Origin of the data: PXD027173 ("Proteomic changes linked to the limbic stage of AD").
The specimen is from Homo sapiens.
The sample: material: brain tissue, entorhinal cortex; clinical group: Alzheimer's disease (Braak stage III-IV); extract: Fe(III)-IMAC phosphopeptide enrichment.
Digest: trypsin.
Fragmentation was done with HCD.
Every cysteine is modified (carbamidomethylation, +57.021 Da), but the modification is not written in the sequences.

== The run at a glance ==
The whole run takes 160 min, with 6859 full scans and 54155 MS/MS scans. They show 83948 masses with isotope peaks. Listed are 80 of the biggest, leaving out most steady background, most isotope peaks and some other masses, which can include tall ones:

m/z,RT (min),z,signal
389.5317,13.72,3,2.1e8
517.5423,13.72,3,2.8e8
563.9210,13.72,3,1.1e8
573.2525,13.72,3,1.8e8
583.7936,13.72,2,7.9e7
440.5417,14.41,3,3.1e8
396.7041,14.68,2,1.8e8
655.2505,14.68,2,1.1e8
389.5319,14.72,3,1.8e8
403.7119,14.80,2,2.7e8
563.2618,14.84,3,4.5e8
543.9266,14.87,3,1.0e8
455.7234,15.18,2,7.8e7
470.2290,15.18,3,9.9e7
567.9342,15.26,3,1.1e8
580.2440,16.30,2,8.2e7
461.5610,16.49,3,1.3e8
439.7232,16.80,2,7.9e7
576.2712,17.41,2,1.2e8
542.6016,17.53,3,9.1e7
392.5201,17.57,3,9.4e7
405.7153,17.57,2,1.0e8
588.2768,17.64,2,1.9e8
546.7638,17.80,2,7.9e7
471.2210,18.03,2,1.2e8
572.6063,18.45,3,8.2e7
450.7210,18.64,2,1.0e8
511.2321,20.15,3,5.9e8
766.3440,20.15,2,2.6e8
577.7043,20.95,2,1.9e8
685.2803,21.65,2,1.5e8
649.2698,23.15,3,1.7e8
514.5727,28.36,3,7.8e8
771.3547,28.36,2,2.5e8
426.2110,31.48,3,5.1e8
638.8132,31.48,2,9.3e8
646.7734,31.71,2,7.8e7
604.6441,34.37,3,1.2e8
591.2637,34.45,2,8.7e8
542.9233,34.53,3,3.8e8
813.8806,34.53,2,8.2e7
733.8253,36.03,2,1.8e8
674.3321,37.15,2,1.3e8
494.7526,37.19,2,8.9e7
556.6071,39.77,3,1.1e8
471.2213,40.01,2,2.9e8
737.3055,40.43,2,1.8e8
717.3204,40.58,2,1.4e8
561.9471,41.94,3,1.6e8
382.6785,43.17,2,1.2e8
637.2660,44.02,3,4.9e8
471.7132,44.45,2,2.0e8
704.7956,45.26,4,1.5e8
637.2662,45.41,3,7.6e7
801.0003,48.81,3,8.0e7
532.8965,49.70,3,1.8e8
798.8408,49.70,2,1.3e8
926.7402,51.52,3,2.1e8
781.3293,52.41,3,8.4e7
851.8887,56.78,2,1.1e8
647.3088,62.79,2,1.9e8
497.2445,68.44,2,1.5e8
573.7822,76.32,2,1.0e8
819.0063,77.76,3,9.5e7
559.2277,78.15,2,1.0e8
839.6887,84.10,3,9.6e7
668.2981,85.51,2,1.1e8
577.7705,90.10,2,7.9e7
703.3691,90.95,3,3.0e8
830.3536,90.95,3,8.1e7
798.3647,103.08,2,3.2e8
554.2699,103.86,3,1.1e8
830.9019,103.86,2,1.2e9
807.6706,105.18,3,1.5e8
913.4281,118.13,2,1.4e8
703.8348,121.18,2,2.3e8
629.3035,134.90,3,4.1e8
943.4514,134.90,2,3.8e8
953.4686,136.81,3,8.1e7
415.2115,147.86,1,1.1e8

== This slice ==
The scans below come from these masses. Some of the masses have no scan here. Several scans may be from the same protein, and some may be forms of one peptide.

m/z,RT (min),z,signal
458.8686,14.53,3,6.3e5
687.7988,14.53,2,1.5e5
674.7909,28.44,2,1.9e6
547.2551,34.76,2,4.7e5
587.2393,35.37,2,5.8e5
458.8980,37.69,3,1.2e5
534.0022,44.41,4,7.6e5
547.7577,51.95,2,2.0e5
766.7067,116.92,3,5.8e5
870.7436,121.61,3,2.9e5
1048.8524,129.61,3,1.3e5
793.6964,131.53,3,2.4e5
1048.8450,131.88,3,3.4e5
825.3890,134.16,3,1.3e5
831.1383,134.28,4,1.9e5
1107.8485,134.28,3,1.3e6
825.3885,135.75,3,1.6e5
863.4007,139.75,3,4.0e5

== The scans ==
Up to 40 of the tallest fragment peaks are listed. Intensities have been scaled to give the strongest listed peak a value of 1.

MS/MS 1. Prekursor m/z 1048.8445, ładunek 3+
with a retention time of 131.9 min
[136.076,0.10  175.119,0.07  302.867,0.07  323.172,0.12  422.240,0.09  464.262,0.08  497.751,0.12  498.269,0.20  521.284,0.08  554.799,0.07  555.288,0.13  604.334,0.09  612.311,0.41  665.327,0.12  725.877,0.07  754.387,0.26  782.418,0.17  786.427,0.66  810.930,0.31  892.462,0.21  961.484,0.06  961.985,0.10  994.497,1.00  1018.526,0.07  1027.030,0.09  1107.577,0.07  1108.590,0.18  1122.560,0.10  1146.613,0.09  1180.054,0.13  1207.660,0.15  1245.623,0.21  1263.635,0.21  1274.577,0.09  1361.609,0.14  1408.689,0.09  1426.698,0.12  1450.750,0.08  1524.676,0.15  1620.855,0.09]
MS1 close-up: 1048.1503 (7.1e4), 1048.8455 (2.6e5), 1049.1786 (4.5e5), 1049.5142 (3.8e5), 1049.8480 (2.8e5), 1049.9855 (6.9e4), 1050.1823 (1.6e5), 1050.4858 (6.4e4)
Likeliest peptide: NLVHGPPAPPQVGADGLYSS[Phospho]LPN[Deamidated]GLGGPPER
Assignment confidence: 90%
Peak annotations:
[136.076,0.10 [immonium Y]  175.119,0.07 [y1]  302.867,0.07 [n/a]  323.172,0.12 [internal-PPQ]  422.240,0.09 [internal-PPQV]  464.262,0.08 [b4]  497.751,0.12 [y10(2+)]  498.269,0.20 [y4]  521.284,0.08 [b5]  554.799,0.07 [b11(2+)]  555.288,0.13 [y5]  604.334,0.09 [b12(2+)]  612.311,0.41 [y6]  665.327,0.12 [n/a]  725.877,0.07 [b15(2+)]  754.387,0.26 [b16(2+)]  782.418,0.17 [y8]  786.427,0.66 [b8]  810.930,0.31 [b17(2+)]  892.462,0.21 [b18(2+)]  961.484,0.06 [n/a]  961.985,0.10 [n/a]  994.497,1.00 [y10]  1018.526,0.07 [n/a]  1027.030,0.09 [b21-98(2+)]  1107.577,0.07 [y11]  1108.590,0.18 [b11]  1122.560,0.10 [n/a]  1146.613,0.09 [n/a]  1180.054,0.13 [y23(2+)]  1207.660,0.15 [b12]  1245.623,0.21 [n/a]  1263.635,0.21 [y13-98]  1274.577,0.09 [y12]  1361.609,0.14 [y13]  1408.689,0.09 [n/a]  1426.698,0.12 [y14-98]  1450.750,0.08 [b15]  1524.676,0.15 [y14]  1620.855,0.09 [b17]]

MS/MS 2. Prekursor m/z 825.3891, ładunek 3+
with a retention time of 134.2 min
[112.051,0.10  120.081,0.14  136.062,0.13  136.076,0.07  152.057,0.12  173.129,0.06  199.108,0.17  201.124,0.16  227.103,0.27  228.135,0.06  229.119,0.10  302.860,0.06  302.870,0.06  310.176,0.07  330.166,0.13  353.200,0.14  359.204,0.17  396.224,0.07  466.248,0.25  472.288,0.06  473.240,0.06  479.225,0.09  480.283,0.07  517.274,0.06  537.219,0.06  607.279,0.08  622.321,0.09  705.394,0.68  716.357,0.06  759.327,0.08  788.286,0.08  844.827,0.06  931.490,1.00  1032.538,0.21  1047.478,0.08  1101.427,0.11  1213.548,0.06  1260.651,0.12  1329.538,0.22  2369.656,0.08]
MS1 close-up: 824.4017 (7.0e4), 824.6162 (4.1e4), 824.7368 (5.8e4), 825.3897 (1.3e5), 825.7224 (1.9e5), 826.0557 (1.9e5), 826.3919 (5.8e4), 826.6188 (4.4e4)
Likeliest peptide: ISGGSGSGSS[Phospho]PFLDLTPEPGAAVYK
Assignment confidence: 50%
Next best: ISGGSGSGS[Phospho]SPFLDLTPEPGAAVYK (15%); ISGGS[Phospho]GSGSSPFLDLTPEPGAAVYK (10%); ISGGSGS[Phospho]GSSPFLDLTPEPGAAVYK (10%)
Peak annotations for the first candidate:
[112.051,0.10 [n/a]  120.081,0.14 [immonium F]  136.062,0.13 [n/a]  136.076,0.07 [immonium Y]  152.057,0.12 [n/a]  173.129,0.06 [a2]  199.108,0.17 [internal-TP]  201.124,0.16 [b2]  227.103,0.27 [internal-PE]  228.135,0.06 [n/a]  229.119,0.10 [internal-LD]  302.860,0.06 [n/a]  302.870,0.06 [n/a]  310.176,0.07 [y2]  330.166,0.13 [internal-DLT]  353.200,0.14 [y7(2+)]  359.204,0.17 [n/a]  396.224,0.07 [internal-PGAAV]  466.248,0.25 [y9(2+)]  472.288,0.06 [n/a]  473.240,0.06 [internal-PFLD]  479.225,0.09 [n/a]  480.283,0.07 [y4]  517.274,0.06 [n/a]  537.219,0.06 [n/a]  607.279,0.08 [n/a]  622.321,0.09 [y12-17(2+)]  705.394,0.68 [y7]  716.357,0.06 [n/a]  759.327,0.08 [b10-98]  788.286,0.08 [n/a]  844.827,0.06 [n/a]  931.490,1.00 [y9]  1032.538,0.21 [y10]  1047.478,0.08 [n/a]  1101.427,0.11 [b12]  1213.548,0.06 [n/a]  1260.651,0.12 [y12]  1329.538,0.22 [b14]  2369.656,0.08 [n/a]]

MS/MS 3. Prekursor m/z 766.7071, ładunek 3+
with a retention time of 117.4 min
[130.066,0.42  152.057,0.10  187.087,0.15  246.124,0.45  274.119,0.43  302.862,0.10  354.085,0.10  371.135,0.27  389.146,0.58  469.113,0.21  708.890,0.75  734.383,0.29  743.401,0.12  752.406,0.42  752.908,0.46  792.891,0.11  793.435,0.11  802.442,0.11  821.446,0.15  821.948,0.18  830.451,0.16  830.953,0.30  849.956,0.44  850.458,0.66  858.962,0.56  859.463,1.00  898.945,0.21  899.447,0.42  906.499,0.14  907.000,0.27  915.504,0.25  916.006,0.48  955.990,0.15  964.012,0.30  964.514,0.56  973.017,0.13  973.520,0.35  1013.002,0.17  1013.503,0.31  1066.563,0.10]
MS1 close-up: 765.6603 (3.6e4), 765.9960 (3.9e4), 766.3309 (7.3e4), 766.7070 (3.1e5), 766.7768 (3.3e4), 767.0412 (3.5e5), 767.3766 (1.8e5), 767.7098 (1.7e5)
Likeliest peptide: SWDLGGVS[Phospho]PPRPTPALGPGSNR
Assignment confidence: 90%
Peak annotations:
[130.066,0.42 [n/a]  152.057,0.10 [n/a]  187.087,0.15 [n/a]  246.124,0.45 [a2]  274.119,0.43 [b2]  302.862,0.10 [n/a]  354.085,0.10 [n/a]  371.135,0.27 [b3-18]  389.146,0.58 [b3]  469.113,0.21 [n/a]  708.890,0.75 [y14(2+)]  734.383,0.29 [n/a]  743.401,0.12 [y15-98(2+)]  752.406,0.42 [n/a]  752.908,0.46 [n/a]  792.891,0.11 [n/a]  793.435,0.11 [n/a]  802.442,0.11 [n/a]  821.446,0.15 [y17-98(2+)]  821.948,0.18 [y17-98(2+) M+1]  830.451,0.16 [n/a]  830.953,0.30 [n/a]  849.956,0.44 [y18-98(2+)]  850.458,0.66 [y9-18]  858.962,0.56 [n/a]  859.463,1.00 [n/a]  898.945,0.21 [y18(2+)]  899.447,0.42 [y18(2+) M+1]  906.499,0.14 [y19-98(2+)]  907.000,0.27 [y19-98(2+) M+1]  915.504,0.25 [n/a]  916.006,0.48 [n/a]  955.990,0.15 [n/a]  964.012,0.30 [y20-98(2+)]  964.514,0.56 [y20-98(2+) M+1]  973.017,0.13 [n/a]  973.520,0.35 [n/a]  1013.002,0.17 [y20(2+)]  1013.503,0.31 [b21-98(2+)]  1066.563,0.10 [y11]]

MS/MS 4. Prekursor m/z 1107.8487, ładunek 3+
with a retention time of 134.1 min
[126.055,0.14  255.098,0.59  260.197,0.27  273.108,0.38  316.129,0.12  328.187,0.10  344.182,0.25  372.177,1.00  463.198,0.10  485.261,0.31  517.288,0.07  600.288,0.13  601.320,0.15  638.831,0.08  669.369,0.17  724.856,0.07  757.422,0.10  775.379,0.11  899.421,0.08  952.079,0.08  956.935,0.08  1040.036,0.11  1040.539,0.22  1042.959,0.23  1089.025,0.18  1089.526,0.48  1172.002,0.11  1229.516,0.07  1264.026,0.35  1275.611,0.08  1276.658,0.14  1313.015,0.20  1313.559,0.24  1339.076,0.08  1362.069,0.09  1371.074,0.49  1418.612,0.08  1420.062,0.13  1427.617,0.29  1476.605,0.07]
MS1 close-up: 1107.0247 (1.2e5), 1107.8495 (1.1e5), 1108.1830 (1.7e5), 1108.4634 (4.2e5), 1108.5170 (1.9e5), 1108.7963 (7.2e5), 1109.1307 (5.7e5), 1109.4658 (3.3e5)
Likeliest peptide: WEFFYGSLDPPSSGAKPPEQAPPS[Phospho]PPGVGSR
Assignment confidence: 50%
Next best: anything else (50%)
Peak annotations:
[126.055,0.14 [n/a]  255.098,0.59 [n/a]  260.197,0.27 [n/a]  273.108,0.38 [n/a]  316.129,0.12 [b2]  328.187,0.10 [n/a]  344.182,0.25 [n/a]  372.177,1.00 [n/a]  463.198,0.10 [b3]  485.261,0.31 [n/a]  517.288,0.07 [n/a]  600.288,0.13 [n/a]  601.320,0.15 [n/a]  638.831,0.08 [n/a]  669.369,0.17 [y7]  724.856,0.07 [n/a]  757.422,0.10 [n/a]  775.379,0.11 [n/a]  899.421,0.08 [n/a]  952.079,0.08 [n/a]  956.935,0.08 [n/a]  1040.036,0.11 [y22-98(2+)]  1040.539,0.22 [y22-98(2+) M+1]  1042.959,0.23 [n/a]  1089.025,0.18 [y22(2+)]  1089.526,0.48 [n/a]  1172.002,0.11 [n/a]  1229.516,0.07 [n/a]  1264.026,0.35 [n/a]  1275.611,0.08 [n/a]  1276.658,0.14 [n/a]  1313.015,0.20 [n/a]  1313.559,0.24 [n/a]  1339.076,0.08 [n/a]  1362.069,0.09 [n/a]  1371.074,0.49 [n/a]  1418.612,0.08 [n/a]  1420.062,0.13 [n/a]  1427.617,0.29 [n/a]  1476.605,0.07 [n/a]]

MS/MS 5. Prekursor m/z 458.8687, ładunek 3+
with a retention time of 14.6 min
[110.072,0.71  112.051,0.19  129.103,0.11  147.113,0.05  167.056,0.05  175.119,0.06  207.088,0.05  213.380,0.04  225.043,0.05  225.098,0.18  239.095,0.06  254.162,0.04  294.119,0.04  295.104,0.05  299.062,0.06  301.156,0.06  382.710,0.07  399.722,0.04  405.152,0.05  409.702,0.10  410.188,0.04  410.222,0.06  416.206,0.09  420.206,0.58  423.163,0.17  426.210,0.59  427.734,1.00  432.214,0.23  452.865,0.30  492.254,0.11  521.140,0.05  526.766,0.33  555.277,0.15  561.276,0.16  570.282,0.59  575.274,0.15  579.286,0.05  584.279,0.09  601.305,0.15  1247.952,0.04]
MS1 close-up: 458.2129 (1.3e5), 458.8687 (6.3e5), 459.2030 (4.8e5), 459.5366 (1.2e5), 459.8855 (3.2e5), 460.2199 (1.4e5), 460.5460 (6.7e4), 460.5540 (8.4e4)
Likeliest peptide: HSS[Phospho]EPRPGAGSGR
Assignment confidence: 99%
Peak annotations:
[110.072,0.71 [immonium H]  112.051,0.19 [n/a]  129.103,0.11 [n/a]  147.113,0.05 [n/a]  167.056,0.05 [n/a]  175.119,0.06 [y1]  207.088,0.05 [b2-18]  213.380,0.04 [n/a]  225.043,0.05 [n/a]  225.098,0.18 [b2]  239.095,0.06 [n/a]  254.162,0.04 [internal-PR]  294.119,0.04 [b3-98]  295.104,0.05 [n/a]  299.062,0.06 [n/a]  301.156,0.06 [y7(2+)]  382.710,0.07 [n/a]  399.722,0.04 [n/a]  405.152,0.05 [n/a]  409.702,0.10 [n/a]  410.188,0.04 [n/a]  410.222,0.06 [n/a]  416.206,0.09 [n/a]  420.206,0.58 [n/a]  423.163,0.17 [b4-98]  426.210,0.59 [p-98(3+)]  427.734,1.00 [y9(2+)]  432.214,0.23 [n/a]  452.865,0.30 [p-18(3+)]  492.254,0.11 [y10(2+)]  521.140,0.05 [b4]  526.766,0.33 [y11-98(2+)]  555.277,0.15 [n/a]  561.276,0.16 [n/a]  570.282,0.59 [y12-98(2+)]  575.274,0.15 [n/a]  579.286,0.05 [n/a]  584.279,0.09 [y7-17]  601.305,0.15 [y7]  1247.952,0.04 [n/a]]

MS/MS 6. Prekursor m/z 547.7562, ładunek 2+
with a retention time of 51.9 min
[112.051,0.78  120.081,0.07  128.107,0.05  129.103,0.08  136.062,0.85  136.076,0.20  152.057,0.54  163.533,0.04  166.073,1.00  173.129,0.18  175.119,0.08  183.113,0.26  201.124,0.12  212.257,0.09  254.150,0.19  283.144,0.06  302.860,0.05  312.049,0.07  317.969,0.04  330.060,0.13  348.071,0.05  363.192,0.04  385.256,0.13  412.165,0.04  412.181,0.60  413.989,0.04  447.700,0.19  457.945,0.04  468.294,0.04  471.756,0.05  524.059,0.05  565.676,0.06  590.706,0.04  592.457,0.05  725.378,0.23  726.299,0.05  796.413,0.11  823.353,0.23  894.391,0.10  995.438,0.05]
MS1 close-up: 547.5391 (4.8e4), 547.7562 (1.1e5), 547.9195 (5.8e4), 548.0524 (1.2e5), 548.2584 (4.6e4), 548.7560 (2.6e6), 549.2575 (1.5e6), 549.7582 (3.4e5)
Likeliest peptide: VTAPCT[Phospho]PLR
Assignment confidence: 99%
Peak annotations:
[112.051,0.78 [n/a]  120.081,0.07 [n/a]  128.107,0.05 [n/a]  129.103,0.08 [n/a]  136.062,0.85 [n/a]  136.076,0.20 [n/a]  152.057,0.54 [n/a]  163.533,0.04 [n/a]  166.073,1.00 [n/a]  173.129,0.18 [a2]  175.119,0.08 [y1]  183.113,0.26 [b2-18]  201.124,0.12 [b2]  212.257,0.09 [n/a]  254.150,0.19 [b3-18]  283.144,0.06 [n/a]  302.860,0.05 [n/a]  312.049,0.07 [n/a]  317.969,0.04 [n/a]  330.060,0.13 [n/a]  348.071,0.05 [n/a]  363.192,0.04 [y6-98(2+)]  385.256,0.13 [y3]  412.165,0.04 [n/a]  412.181,0.60 [y6(2+)]  413.989,0.04 [n/a]  447.700,0.19 [y7(2+)]  457.945,0.04 [n/a]  468.294,0.04 [y4-98]  471.756,0.05 [n/a]  524.059,0.05 [n/a]  565.676,0.06 [n/a]  590.706,0.04 [n/a]  592.457,0.05 [n/a]  725.378,0.23 [y6-98]  726.299,0.05 [y5]  796.413,0.11 [y7-98]  823.353,0.23 [y6]  894.391,0.10 [y7]  995.438,0.05 [y8]]

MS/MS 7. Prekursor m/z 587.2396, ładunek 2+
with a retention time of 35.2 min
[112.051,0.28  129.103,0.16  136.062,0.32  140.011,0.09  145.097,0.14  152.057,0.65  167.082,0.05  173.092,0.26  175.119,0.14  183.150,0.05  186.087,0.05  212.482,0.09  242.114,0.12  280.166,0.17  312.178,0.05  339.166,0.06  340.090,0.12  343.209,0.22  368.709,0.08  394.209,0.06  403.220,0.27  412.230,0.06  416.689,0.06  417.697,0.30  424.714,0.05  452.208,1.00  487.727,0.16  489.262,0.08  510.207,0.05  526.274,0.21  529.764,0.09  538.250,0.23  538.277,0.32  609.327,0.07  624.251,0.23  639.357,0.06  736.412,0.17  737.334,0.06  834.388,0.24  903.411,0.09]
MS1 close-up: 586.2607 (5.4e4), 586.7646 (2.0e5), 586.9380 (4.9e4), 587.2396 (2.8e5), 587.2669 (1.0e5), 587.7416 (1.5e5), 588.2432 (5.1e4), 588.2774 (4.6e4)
Likeliest peptide: TAS[Phospho]PINS[Phospho]PAR
Assignment confidence: 99%
Peak annotations:
[112.051,0.28 [n/a]  129.103,0.16 [n/a]  136.062,0.32 [n/a]  140.011,0.09 [n/a]  145.097,0.14 [a2]  152.057,0.65 [n/a]  167.082,0.05 [n/a]  173.092,0.26 [b2]  175.119,0.14 [y1]  183.150,0.05 [n/a]  186.087,0.05 [n/a]  212.482,0.09 [n/a]  242.114,0.12 [b3-98]  280.166,0.17 [n/a]  312.178,0.05 [n/a]  339.166,0.06 [b4-98]  340.090,0.12 [b3]  343.209,0.22 [y3]  368.709,0.08 [y7-98(2+)]  394.209,0.06 [n/a]  403.220,0.27 [n/a]  412.230,0.06 [y4-98]  416.689,0.06 [n/a]  417.697,0.30 [y7(2+)]  424.714,0.05 [n/a]  452.208,1.00 [y8-98(2+)]  487.727,0.16 [y9-98(2+)]  489.262,0.08 [n/a]  510.207,0.05 [y4]  526.274,0.21 [y5-98]  529.764,0.09 [n/a]  538.250,0.23 [p-98(2+)]  538.277,0.32 [n/a]  609.327,0.07 [n/a]  624.251,0.23 [y5]  639.357,0.06 [y6-98]  736.412,0.17 [y7-98]  737.334,0.06 [y6]  834.388,0.24 [y7]  903.411,0.09 [y8-98]]

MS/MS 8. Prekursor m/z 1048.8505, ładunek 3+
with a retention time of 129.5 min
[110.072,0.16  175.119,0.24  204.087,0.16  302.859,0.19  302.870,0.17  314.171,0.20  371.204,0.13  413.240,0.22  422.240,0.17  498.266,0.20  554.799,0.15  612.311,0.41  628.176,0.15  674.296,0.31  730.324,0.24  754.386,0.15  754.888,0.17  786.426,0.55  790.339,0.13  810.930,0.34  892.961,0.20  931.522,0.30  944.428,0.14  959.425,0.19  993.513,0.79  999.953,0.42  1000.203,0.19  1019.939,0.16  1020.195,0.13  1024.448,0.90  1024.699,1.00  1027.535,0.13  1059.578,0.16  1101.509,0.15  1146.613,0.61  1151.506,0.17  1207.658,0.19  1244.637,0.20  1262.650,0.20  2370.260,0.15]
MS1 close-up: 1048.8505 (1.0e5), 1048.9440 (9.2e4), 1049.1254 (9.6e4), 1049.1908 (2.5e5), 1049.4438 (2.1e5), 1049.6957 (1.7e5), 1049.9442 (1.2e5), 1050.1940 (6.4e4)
Likeliest peptide: NLVHGPPAPPQVGADGLYSS[Phospho]LPNGLGGPPER with an M+1 precursor
Assignment confidence: 60%
Next best: NLVHGPPAPPQVGADGLYS[Phospho]SLPNGLGGPPER with an M+1 precursor (25%); anything else (15%)
Peak annotations for the first candidate:
[110.072,0.16 [immonium H]  175.119,0.24 [y1]  204.087,0.16 [n/a]  302.859,0.19 [n/a]  302.870,0.17 [n/a]  314.171,0.20 [n/a]  371.204,0.13 [n/a]  413.240,0.22 [n/a]  422.240,0.17 [internal-PPQV]  498.266,0.20 [y4]  554.799,0.15 [b11(2+)]  612.311,0.41 [y6]  628.176,0.15 [n/a]  674.296,0.31 [n/a]  730.324,0.24 [n/a]  754.386,0.15 [b16(2+)]  754.888,0.17 [b16(2+) M+1]  786.426,0.55 [b8]  790.339,0.13 [n/a]  810.930,0.34 [b17(2+)]  892.961,0.20 [n/a]  931.522,0.30 [n/a]  944.428,0.14 [n/a]  959.425,0.19 [n/a]  993.513,0.79 [y10]  999.953,0.42 [n/a]  1000.203,0.19 [n/a]  1019.939,0.16 [n/a]  1020.195,0.13 [n/a]  1024.448,0.90 [n/a]  1024.699,1.00 [n/a]  1027.535,0.13 [n/a]  1059.578,0.16 [n/a]  1101.509,0.15 [n/a]  1146.613,0.61 [n/a]  1151.506,0.17 [n/a]  1207.658,0.19 [b12]  1244.637,0.20 [n/a]  1262.650,0.20 [y13-98]  2370.260,0.15 [n/a]]

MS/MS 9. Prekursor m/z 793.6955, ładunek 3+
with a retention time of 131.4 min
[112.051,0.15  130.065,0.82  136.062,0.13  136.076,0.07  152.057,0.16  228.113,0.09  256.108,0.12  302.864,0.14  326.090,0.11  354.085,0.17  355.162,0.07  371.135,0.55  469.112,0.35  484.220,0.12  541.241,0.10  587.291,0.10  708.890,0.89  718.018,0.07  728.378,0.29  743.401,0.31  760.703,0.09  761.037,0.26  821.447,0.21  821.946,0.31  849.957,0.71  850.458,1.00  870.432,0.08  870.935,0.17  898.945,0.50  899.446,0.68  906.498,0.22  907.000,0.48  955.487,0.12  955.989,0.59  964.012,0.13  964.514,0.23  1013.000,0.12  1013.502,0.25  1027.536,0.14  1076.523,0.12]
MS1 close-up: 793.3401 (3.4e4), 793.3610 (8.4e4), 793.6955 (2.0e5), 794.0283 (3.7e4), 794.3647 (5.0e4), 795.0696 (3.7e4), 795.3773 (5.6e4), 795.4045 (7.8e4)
Likeliest peptide: S[Phospho]WDLGGVS[Phospho]PPRPTPALGPGSNR with an M+1 precursor
Assignment confidence: 90%
Peak annotations:
[112.051,0.15 [n/a]  130.065,0.82 [n/a]  136.062,0.13 [n/a]  136.076,0.07 [n/a]  152.057,0.16 [n/a]  228.113,0.09 [n/a]  256.108,0.12 [b2-98]  302.864,0.14 [n/a]  326.090,0.11 [a2]  354.085,0.17 [b2]  355.162,0.07 [n/a]  371.135,0.55 [b3-98]  469.112,0.35 [b3]  484.220,0.12 [b4-98]  541.241,0.10 [b5-98]  587.291,0.10 [y6]  708.890,0.89 [y14(2+)]  718.018,0.07 [n/a]  728.378,0.29 [n/a]  743.401,0.31 [y15-98(2+)]  760.703,0.09 [p-98(3+)]  761.037,0.26 [p-98(3+) M+1]  821.447,0.21 [y17-98(2+)]  821.946,0.31 [y17-98(2+) M+1]  849.957,0.71 [y18-98(2+)]  850.458,1.00 [y9-18]  870.432,0.08 [y17(2+)]  870.935,0.17 [y17(2+) M+1]  898.945,0.50 [y18(2+)]  899.446,0.68 [y18(2+) M+1]  906.498,0.22 [y19-98(2+)]  907.000,0.48 [y19-98(2+) M+1]  955.487,0.12 [y19(2+)]  955.989,0.59 [y19(2+) M+1]  964.012,0.13 [y20-98(2+)]  964.514,0.23 [y20-98(2+) M+1]  1013.000,0.12 [y20(2+)]  1013.502,0.25 [y20(2+) M+1]  1027.536,0.14 [n/a]  1076.523,0.12 [n/a]]

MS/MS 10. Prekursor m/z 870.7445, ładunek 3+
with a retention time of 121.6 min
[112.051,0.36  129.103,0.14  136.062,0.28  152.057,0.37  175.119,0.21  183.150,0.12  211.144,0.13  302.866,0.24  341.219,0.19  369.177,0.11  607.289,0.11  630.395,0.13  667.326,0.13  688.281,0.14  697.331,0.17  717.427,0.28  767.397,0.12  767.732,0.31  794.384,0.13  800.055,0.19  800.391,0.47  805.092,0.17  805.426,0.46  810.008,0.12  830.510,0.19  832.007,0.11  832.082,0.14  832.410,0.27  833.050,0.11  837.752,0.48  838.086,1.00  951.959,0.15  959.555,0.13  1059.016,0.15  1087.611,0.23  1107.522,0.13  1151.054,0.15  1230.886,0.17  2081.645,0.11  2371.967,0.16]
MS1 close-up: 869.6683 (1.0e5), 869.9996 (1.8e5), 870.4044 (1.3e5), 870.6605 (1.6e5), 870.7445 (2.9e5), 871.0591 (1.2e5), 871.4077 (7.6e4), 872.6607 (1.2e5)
Likeliest peptide: EPAAGPGRSGPGPGLGSGSTSGPADSVMR with an M+1 precursor
Assignment confidence: 60%
Next best: anything else (40%)
Peak annotations:
[112.051,0.36 [n/a]  129.103,0.14 [n/a]  136.062,0.28 [n/a]  152.057,0.37 [n/a]  175.119,0.21 [y1]  183.150,0.12 [n/a]  211.144,0.13 [n/a]  302.866,0.24 [n/a]  341.219,0.19 [n/a]  369.177,0.11 [b4]  607.289,0.11 [y5]  630.395,0.13 [n/a]  667.326,0.13 [n/a]  688.281,0.14 [n/a]  697.331,0.17 [n/a]  717.427,0.28 [n/a]  767.397,0.12 [n/a]  767.732,0.31 [n/a]  794.384,0.13 [n/a]  800.055,0.19 [n/a]  800.391,0.47 [n/a]  805.092,0.17 [n/a]  805.426,0.46 [n/a]  810.008,0.12 [n/a]  830.510,0.19 [n/a]  832.007,0.11 [n/a]  832.082,0.14 [n/a]  832.410,0.27 [y8]  833.050,0.11 [n/a]  837.752,0.48 [n/a]  838.086,1.00 [n/a]  951.959,0.15 [n/a]  959.555,0.13 [n/a]  1059.016,0.15 [n/a]  1087.611,0.23 [n/a]  1107.522,0.13 [y11]  1151.054,0.15 [n/a]  1230.886,0.17 [n/a]  2081.645,0.11 [n/a]  2371.967,0.16 [n/a]]

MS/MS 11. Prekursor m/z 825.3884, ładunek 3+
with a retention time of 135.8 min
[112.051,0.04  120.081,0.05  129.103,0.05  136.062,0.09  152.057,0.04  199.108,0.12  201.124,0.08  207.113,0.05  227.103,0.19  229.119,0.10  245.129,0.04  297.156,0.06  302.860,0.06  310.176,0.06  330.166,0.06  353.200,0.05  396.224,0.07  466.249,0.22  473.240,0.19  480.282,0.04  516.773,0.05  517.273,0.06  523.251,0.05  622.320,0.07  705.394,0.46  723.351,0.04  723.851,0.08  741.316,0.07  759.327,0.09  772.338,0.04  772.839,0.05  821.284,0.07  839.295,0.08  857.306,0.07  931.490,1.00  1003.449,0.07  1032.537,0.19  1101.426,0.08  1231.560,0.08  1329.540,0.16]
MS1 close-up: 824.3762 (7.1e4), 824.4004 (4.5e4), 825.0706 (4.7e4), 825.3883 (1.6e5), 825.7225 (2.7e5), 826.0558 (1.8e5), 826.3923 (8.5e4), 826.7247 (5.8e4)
Likeliest peptide: ISGGSGSGSS[Phospho]PFLDLTPEPGAAVYK
Assignment confidence: 30%
Next best: ISGGS[Phospho]GSGSSPFLDLTPEPGAAVYK (20%); ISGGSGS[Phospho]GSSPFLDLTPEPGAAVYK (20%); IS[Phospho]GGSGSGSSPFLDLTPEPGAAVYK (10%); anything else (20%)
Peak annotations for the first candidate:
[112.051,0.04 [n/a]  120.081,0.05 [immonium F]  129.103,0.05 [y1-18]  136.062,0.09 [n/a]  152.057,0.04 [n/a]  199.108,0.12 [internal-TP]  201.124,0.08 [b2]  207.113,0.05 [n/a]  227.103,0.19 [internal-PE]  229.119,0.10 [internal-LD]  245.129,0.04 [internal-PF]  297.156,0.06 [b4-18]  302.860,0.06 [n/a]  310.176,0.06 [y2]  330.166,0.06 [internal-DLT]  353.200,0.05 [y7(2+)]  396.224,0.07 [internal-PGAAV]  466.249,0.22 [y9(2+)]  473.240,0.19 [internal-PFLD]  480.282,0.04 [y4]  516.773,0.05 [y10(2+)]  517.273,0.06 [y10(2+) M+1]  523.251,0.05 [internal-PEPGAA]  622.320,0.07 [y12-17(2+)]  705.394,0.46 [y7]  723.351,0.04 [n/a]  723.851,0.08 [n/a]  741.316,0.07 [n/a]  759.327,0.09 [b10-98]  772.338,0.04 [n/a]  772.839,0.05 [n/a]  821.284,0.07 [n/a]  839.295,0.08 [b10-18]  857.306,0.07 [b10]  931.490,1.00 [y9]  1003.449,0.07 [b12-98]  1032.537,0.19 [y10]  1101.426,0.08 [b12]  1231.560,0.08 [b14-98]  1329.540,0.16 [b14]]

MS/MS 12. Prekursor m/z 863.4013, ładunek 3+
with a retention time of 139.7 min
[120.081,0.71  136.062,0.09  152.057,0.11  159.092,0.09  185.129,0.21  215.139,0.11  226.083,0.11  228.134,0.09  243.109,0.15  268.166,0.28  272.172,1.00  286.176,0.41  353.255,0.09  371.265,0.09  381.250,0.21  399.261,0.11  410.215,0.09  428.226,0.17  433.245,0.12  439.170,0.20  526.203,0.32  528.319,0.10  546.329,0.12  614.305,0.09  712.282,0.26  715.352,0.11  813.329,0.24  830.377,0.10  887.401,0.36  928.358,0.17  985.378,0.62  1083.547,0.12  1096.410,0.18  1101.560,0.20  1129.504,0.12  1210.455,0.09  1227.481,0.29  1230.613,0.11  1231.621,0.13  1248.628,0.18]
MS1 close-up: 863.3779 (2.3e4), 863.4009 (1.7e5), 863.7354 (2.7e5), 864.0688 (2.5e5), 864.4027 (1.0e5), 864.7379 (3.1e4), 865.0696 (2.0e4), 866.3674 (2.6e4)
Likeliest peptide: LATLFGGPADTGFLNQGDTWSS[Phospho]PR
Assignment confidence: 98%
Peak annotations:
[120.081,0.71 [immonium F]  136.062,0.09 [n/a]  152.057,0.11 [n/a]  159.092,0.09 [immonium W]  185.129,0.21 [b2]  215.139,0.11 [internal-TL]  226.083,0.11 [n/a]  228.134,0.09 [internal-LN]  243.109,0.15 [internal-NQ]  268.166,0.28 [b3-18]  272.172,1.00 [y2]  286.176,0.41 [b3]  353.255,0.09 [n/a]  371.265,0.09 [a4]  381.250,0.21 [b4-18]  399.261,0.11 [b4]  410.215,0.09 [n/a]  428.226,0.17 [y4-98]  433.245,0.12 [internal-ATLF]  439.170,0.20 [y3]  526.203,0.32 [y4]  528.319,0.10 [b5-18]  546.329,0.12 [b5]  614.305,0.09 [y5-98]  712.282,0.26 [y5]  715.352,0.11 [y6-98]  813.329,0.24 [y6]  830.377,0.10 [y7-98]  887.401,0.36 [y8-98]  928.358,0.17 [y7]  985.378,0.62 [y8]  1083.547,0.12 [b12-18]  1096.410,0.18 [y9-17]  1101.560,0.20 [b12]  1129.504,0.12 [y10-98]  1210.455,0.09 [y10-17]  1227.481,0.29 [y10]  1230.613,0.11 [b13-18]  1231.621,0.13 [b13-18 M+1]  1248.628,0.18 [b13]]

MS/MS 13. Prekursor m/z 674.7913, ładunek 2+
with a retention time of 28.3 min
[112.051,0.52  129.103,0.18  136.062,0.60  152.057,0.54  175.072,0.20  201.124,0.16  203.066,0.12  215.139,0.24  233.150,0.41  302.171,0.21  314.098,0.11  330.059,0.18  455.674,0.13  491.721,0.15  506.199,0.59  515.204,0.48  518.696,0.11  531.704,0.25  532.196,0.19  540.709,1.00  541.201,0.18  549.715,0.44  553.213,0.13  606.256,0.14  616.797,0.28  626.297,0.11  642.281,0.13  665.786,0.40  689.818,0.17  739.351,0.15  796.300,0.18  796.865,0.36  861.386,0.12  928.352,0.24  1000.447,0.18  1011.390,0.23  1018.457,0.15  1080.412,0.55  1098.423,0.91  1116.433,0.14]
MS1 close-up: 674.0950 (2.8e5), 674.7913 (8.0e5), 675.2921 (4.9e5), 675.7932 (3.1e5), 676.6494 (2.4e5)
Likeliest peptide: RGS[Phospho]ATSSSNTSLT
Assignment confidence: 30%
Next best: RGSAT[Phospho]SSSNTSLT (30%); RGSATS[Phospho]SSNTSLT (10%); RGSATSS[Phospho]SNTSLT (10%); anything else (20%)
Peak annotations for the first candidate:
[112.051,0.52 [n/a]  129.103,0.18 [n/a]  136.062,0.60 [n/a]  152.057,0.54 [n/a]  175.072,0.20 [internal-SS]  201.124,0.16 [internal-SL]  203.066,0.12 [n/a]  215.139,0.24 [y2-18]  233.150,0.41 [y2]  302.171,0.21 [y3-18]  314.098,0.11 [n/a]  330.059,0.18 [n/a]  455.674,0.13 [b9-18(2+)]  491.721,0.15 [n/a]  506.199,0.59 [b10-18(2+)]  515.204,0.48 [b10(2+)]  518.696,0.11 [n/a]  531.704,0.25 [n/a]  532.196,0.19 [n/a]  540.709,1.00 [n/a]  541.201,0.18 [n/a]  549.715,0.44 [b11-18(2+)]  553.213,0.13 [b5]  606.256,0.14 [b12-18(2+)]  616.797,0.28 [n/a]  626.297,0.11 [n/a]  642.281,0.13 [n/a]  665.786,0.40 [p-18(2+)]  689.818,0.17 [n/a]  739.351,0.15 [n/a]  796.300,0.18 [b8-18]  796.865,0.36 [n/a]  861.386,0.12 [n/a]  928.352,0.24 [b9]  1000.447,0.18 [n/a]  1011.390,0.23 [b10-18]  1018.457,0.15 [b11-98]  1080.412,0.55 [n/a]  1098.423,0.91 [b11-18]  1116.433,0.14 [b11]]

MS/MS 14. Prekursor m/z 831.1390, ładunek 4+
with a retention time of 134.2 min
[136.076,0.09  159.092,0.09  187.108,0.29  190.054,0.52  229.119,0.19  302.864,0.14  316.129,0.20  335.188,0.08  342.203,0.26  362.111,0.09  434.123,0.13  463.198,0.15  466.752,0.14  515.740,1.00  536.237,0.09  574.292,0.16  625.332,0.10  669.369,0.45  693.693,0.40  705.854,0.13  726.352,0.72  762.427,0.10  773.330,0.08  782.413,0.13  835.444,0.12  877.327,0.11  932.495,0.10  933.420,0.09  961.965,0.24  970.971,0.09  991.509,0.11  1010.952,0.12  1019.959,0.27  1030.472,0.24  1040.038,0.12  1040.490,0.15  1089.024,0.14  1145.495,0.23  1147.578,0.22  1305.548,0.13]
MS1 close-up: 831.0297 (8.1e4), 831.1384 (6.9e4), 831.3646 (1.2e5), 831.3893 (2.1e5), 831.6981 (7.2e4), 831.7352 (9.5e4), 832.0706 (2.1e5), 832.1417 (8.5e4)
Likeliest peptide: WEFFYGSLDPPSSGAKPPEQAPPS[Phospho]PPGVGSR
Assignment confidence: 90%
Peak annotations:
[136.076,0.09 [immonium Y]  159.092,0.09 [immonium W]  187.108,0.29 [n/a]  190.054,0.52 [n/a]  229.119,0.19 [internal-LD]  302.864,0.14 [n/a]  316.129,0.20 [b2]  335.188,0.08 [y7(2+)]  342.203,0.26 [n/a]  362.111,0.09 [internal-PPS[Phospho]]  434.123,0.13 [n/a]  463.198,0.15 [b3]  466.752,0.14 [y10-98(2+)]  515.740,1.00 [y10(2+)]  536.237,0.09 [n/a]  574.292,0.16 [n/a]  625.332,0.10 [n/a]  669.369,0.45 [y7]  693.693,0.40 [n/a]  705.854,0.13 [n/a]  726.352,0.72 [y22(3+)]  762.427,0.10 [n/a]  773.330,0.08 [b5]  782.413,0.13 [n/a]  835.444,0.12 [y9-98]  877.327,0.11 [n/a]  932.495,0.10 [y10-98]  933.420,0.09 [y9]  961.965,0.24 [n/a]  970.971,0.09 [n/a]  991.509,0.11 [y21-98(2+)]  1010.952,0.12 [n/a]  1019.959,0.27 [n/a]  1030.472,0.24 [b8]  1040.038,0.12 [y22-98(2+)]  1040.490,0.15 [y21(2+)]  1089.024,0.14 [y22(2+)]  1145.495,0.23 [b9]  1147.578,0.22 [n/a]  1305.548,0.13 [n/a]]

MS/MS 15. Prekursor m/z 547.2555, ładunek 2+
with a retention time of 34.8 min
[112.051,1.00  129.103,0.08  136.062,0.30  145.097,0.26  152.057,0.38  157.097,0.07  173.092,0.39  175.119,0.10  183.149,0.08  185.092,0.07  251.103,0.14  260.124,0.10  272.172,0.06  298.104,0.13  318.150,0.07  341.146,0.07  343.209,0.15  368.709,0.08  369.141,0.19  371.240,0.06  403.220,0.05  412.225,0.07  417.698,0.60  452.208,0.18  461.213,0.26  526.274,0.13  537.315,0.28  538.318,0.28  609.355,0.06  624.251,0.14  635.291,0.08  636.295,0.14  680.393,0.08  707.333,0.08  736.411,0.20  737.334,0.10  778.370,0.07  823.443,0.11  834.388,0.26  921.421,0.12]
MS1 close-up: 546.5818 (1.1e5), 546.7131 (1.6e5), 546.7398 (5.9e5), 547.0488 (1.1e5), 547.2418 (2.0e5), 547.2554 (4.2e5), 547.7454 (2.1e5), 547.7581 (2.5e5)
Against scan 7, this peptide measures about 79.97 Da lighter. Shared peaks include scan 7's b2, y1, y3, y5, y6, y7 and y7(2+). Shifted by that mass: scan 7's b3 to 260.124.
Likeliest peptide: TASPINS[Phospho]PAR
Assignment confidence: 99%
Peak annotations:
[112.051,1.00 [n/a]  129.103,0.08 [n/a]  136.062,0.30 [n/a]  145.097,0.26 [a2]  152.057,0.38 [n/a]  157.097,0.07 [internal-SP-28]  173.092,0.39 [b2]  175.119,0.10 [y1]  183.149,0.08 [n/a]  185.092,0.07 [internal-SP]  251.103,0.14 [n/a]  260.124,0.10 [b3]  272.172,0.06 [n/a]  298.104,0.13 [n/a]  318.150,0.07 [n/a]  341.146,0.07 [n/a]  343.209,0.15 [y3]  368.709,0.08 [y7-98(2+)]  369.141,0.19 [n/a]  371.240,0.06 [n/a]  403.220,0.05 [n/a]  412.225,0.07 [n/a]  417.698,0.60 [y7(2+)]  452.208,0.18 [y8-18(2+)]  461.213,0.26 [y8(2+)]  526.274,0.13 [y5-98]  537.315,0.28 [n/a]  538.318,0.28 [n/a]  609.355,0.06 [n/a]  624.251,0.14 [y5]  635.291,0.08 [n/a]  636.295,0.14 [n/a]  680.393,0.08 [n/a]  707.333,0.08 [n/a]  736.411,0.20 [y7-98]  737.334,0.10 [y6]  778.370,0.07 [n/a]  823.443,0.11 [y8-98]  834.388,0.26 [y7]  921.421,0.12 [y8]]

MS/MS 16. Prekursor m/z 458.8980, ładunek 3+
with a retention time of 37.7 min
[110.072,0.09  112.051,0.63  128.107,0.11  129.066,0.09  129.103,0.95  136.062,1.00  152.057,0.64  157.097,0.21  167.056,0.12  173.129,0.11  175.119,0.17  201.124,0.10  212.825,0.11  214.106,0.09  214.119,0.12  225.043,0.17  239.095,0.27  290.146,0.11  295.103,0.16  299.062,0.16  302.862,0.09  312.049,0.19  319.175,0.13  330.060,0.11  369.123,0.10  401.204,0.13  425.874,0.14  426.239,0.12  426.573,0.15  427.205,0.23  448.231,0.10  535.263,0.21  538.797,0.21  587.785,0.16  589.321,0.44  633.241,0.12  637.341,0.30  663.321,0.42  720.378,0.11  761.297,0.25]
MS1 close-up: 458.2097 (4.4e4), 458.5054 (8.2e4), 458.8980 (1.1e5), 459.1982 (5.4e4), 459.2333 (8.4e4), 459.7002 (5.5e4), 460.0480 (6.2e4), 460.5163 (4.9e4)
Likeliest peptide: VTDKLT[Phospho]PIHDR
Assignment confidence: 99%
Peak annotations:
[110.072,0.09 [immonium H]  112.051,0.63 [n/a]  128.107,0.11 [n/a]  129.066,0.09 [n/a]  129.103,0.95 [n/a]  136.062,1.00 [n/a]  152.057,0.64 [n/a]  157.097,0.21 [n/a]  167.056,0.12 [n/a]  173.129,0.11 [a2]  175.119,0.17 [y1]  201.124,0.10 [b2]  212.825,0.11 [n/a]  214.106,0.09 [y3(2+)]  214.119,0.12 [n/a]  225.043,0.17 [n/a]  239.095,0.27 [n/a]  290.146,0.11 [y2]  295.103,0.16 [n/a]  299.062,0.16 [n/a]  302.862,0.09 [n/a]  312.049,0.19 [n/a]  319.175,0.13 [y5(2+)]  330.060,0.11 [n/a]  369.123,0.10 [n/a]  401.204,0.13 [n/a]  425.874,0.14 [y10(3+)]  426.239,0.12 [p-98(3+)]  426.573,0.15 [p-98(3+) M+1]  427.205,0.23 [y3]  448.231,0.10 [n/a]  535.263,0.21 [n/a]  538.797,0.21 [y9-98(2+)]  587.785,0.16 [y9(2+)]  589.321,0.44 [y10-98(2+)]  633.241,0.12 [n/a]  637.341,0.30 [y5]  663.321,0.42 [n/a]  720.378,0.11 [y6-98]  761.297,0.25 [n/a]]

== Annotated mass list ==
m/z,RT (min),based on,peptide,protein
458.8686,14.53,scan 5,HSS[Phospho]EPRPGAGSGR,PSD
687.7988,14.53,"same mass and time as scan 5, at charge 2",HSS[Phospho]EPRPGAGSGR,PSD
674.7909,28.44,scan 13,RGS[Phospho]ATSSSNTSLT (site uncertain),FSD1
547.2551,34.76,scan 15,TASPINS[Phospho]PAR,FSD1
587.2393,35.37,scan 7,TAS[Phospho]PINS[Phospho]PAR,FSD1
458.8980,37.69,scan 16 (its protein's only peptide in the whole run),VTDKLT[Phospho]PIHDR,PSMB6 (rests on one peptide)
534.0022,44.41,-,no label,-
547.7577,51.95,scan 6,VTAPCT[Phospho]PLR,PSD
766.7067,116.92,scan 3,SWDLGGVS[Phospho]PPRPTPALGPGSNR,PSD
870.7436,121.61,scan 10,EPAAGPGRSGPGPGLGSGSTSGPADSVMR with an M+1 precursor (uncertain),"MAP6, if the peptide is right"
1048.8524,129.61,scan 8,NLVHGPPAPPQVGADGLYSS[Phospho]LPNGLGGPPER with an M+1 precursor (site uncertain),PSD
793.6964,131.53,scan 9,S[Phospho]WDLGGVS[Phospho]PPRPTPALGPGSNR with an M+1 precursor,PSD
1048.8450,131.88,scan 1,NLVHGPPAPPQVGADGLYSS[Phospho]LPN[Deamidated]GLGGPPER,PSD
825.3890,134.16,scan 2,ISGGSGSGSS[Phospho]PFLDLTPEPGAAVYK (site uncertain),PSD
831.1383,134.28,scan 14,WEFFYGSLDPPSSGAKPPEQAPPS[Phospho]PPGVGSR,PSD
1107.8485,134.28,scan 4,WEFFYGSLDPPSSGAKPPEQAPPS[Phospho]PPGVGSR (uncertain),"PSD, if the peptide is right"
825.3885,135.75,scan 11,ISGGSGSGSS[Phospho]PFLDLTPEPGAAVYK (only a guess),"PSD, if the peptide is right"
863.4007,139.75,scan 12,LATLFGGPADTGFLNQGDTWSS[Phospho]PR,PSD

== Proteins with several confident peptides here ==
- Scans 1, 2, 3, 5, 6, 8, 9, 12 and 14: 7 peptides of PH and SEC7 domain-containing protein 1 (PSD, A5PKW4). These scans cover residues 63-71, 126-147, 172-226, 240-270, 735-759 and 1009-1021 of its 1024 residues. Scans 4 and 11 may belong here too.
- Scans 7, 13 and 15: 2 peptides of Fibronectin type III and SPRY domain-containing protein 1 (FSD1, Q9BTV5). These scans cover residues 311-320 and 484-496 of its 496 residues.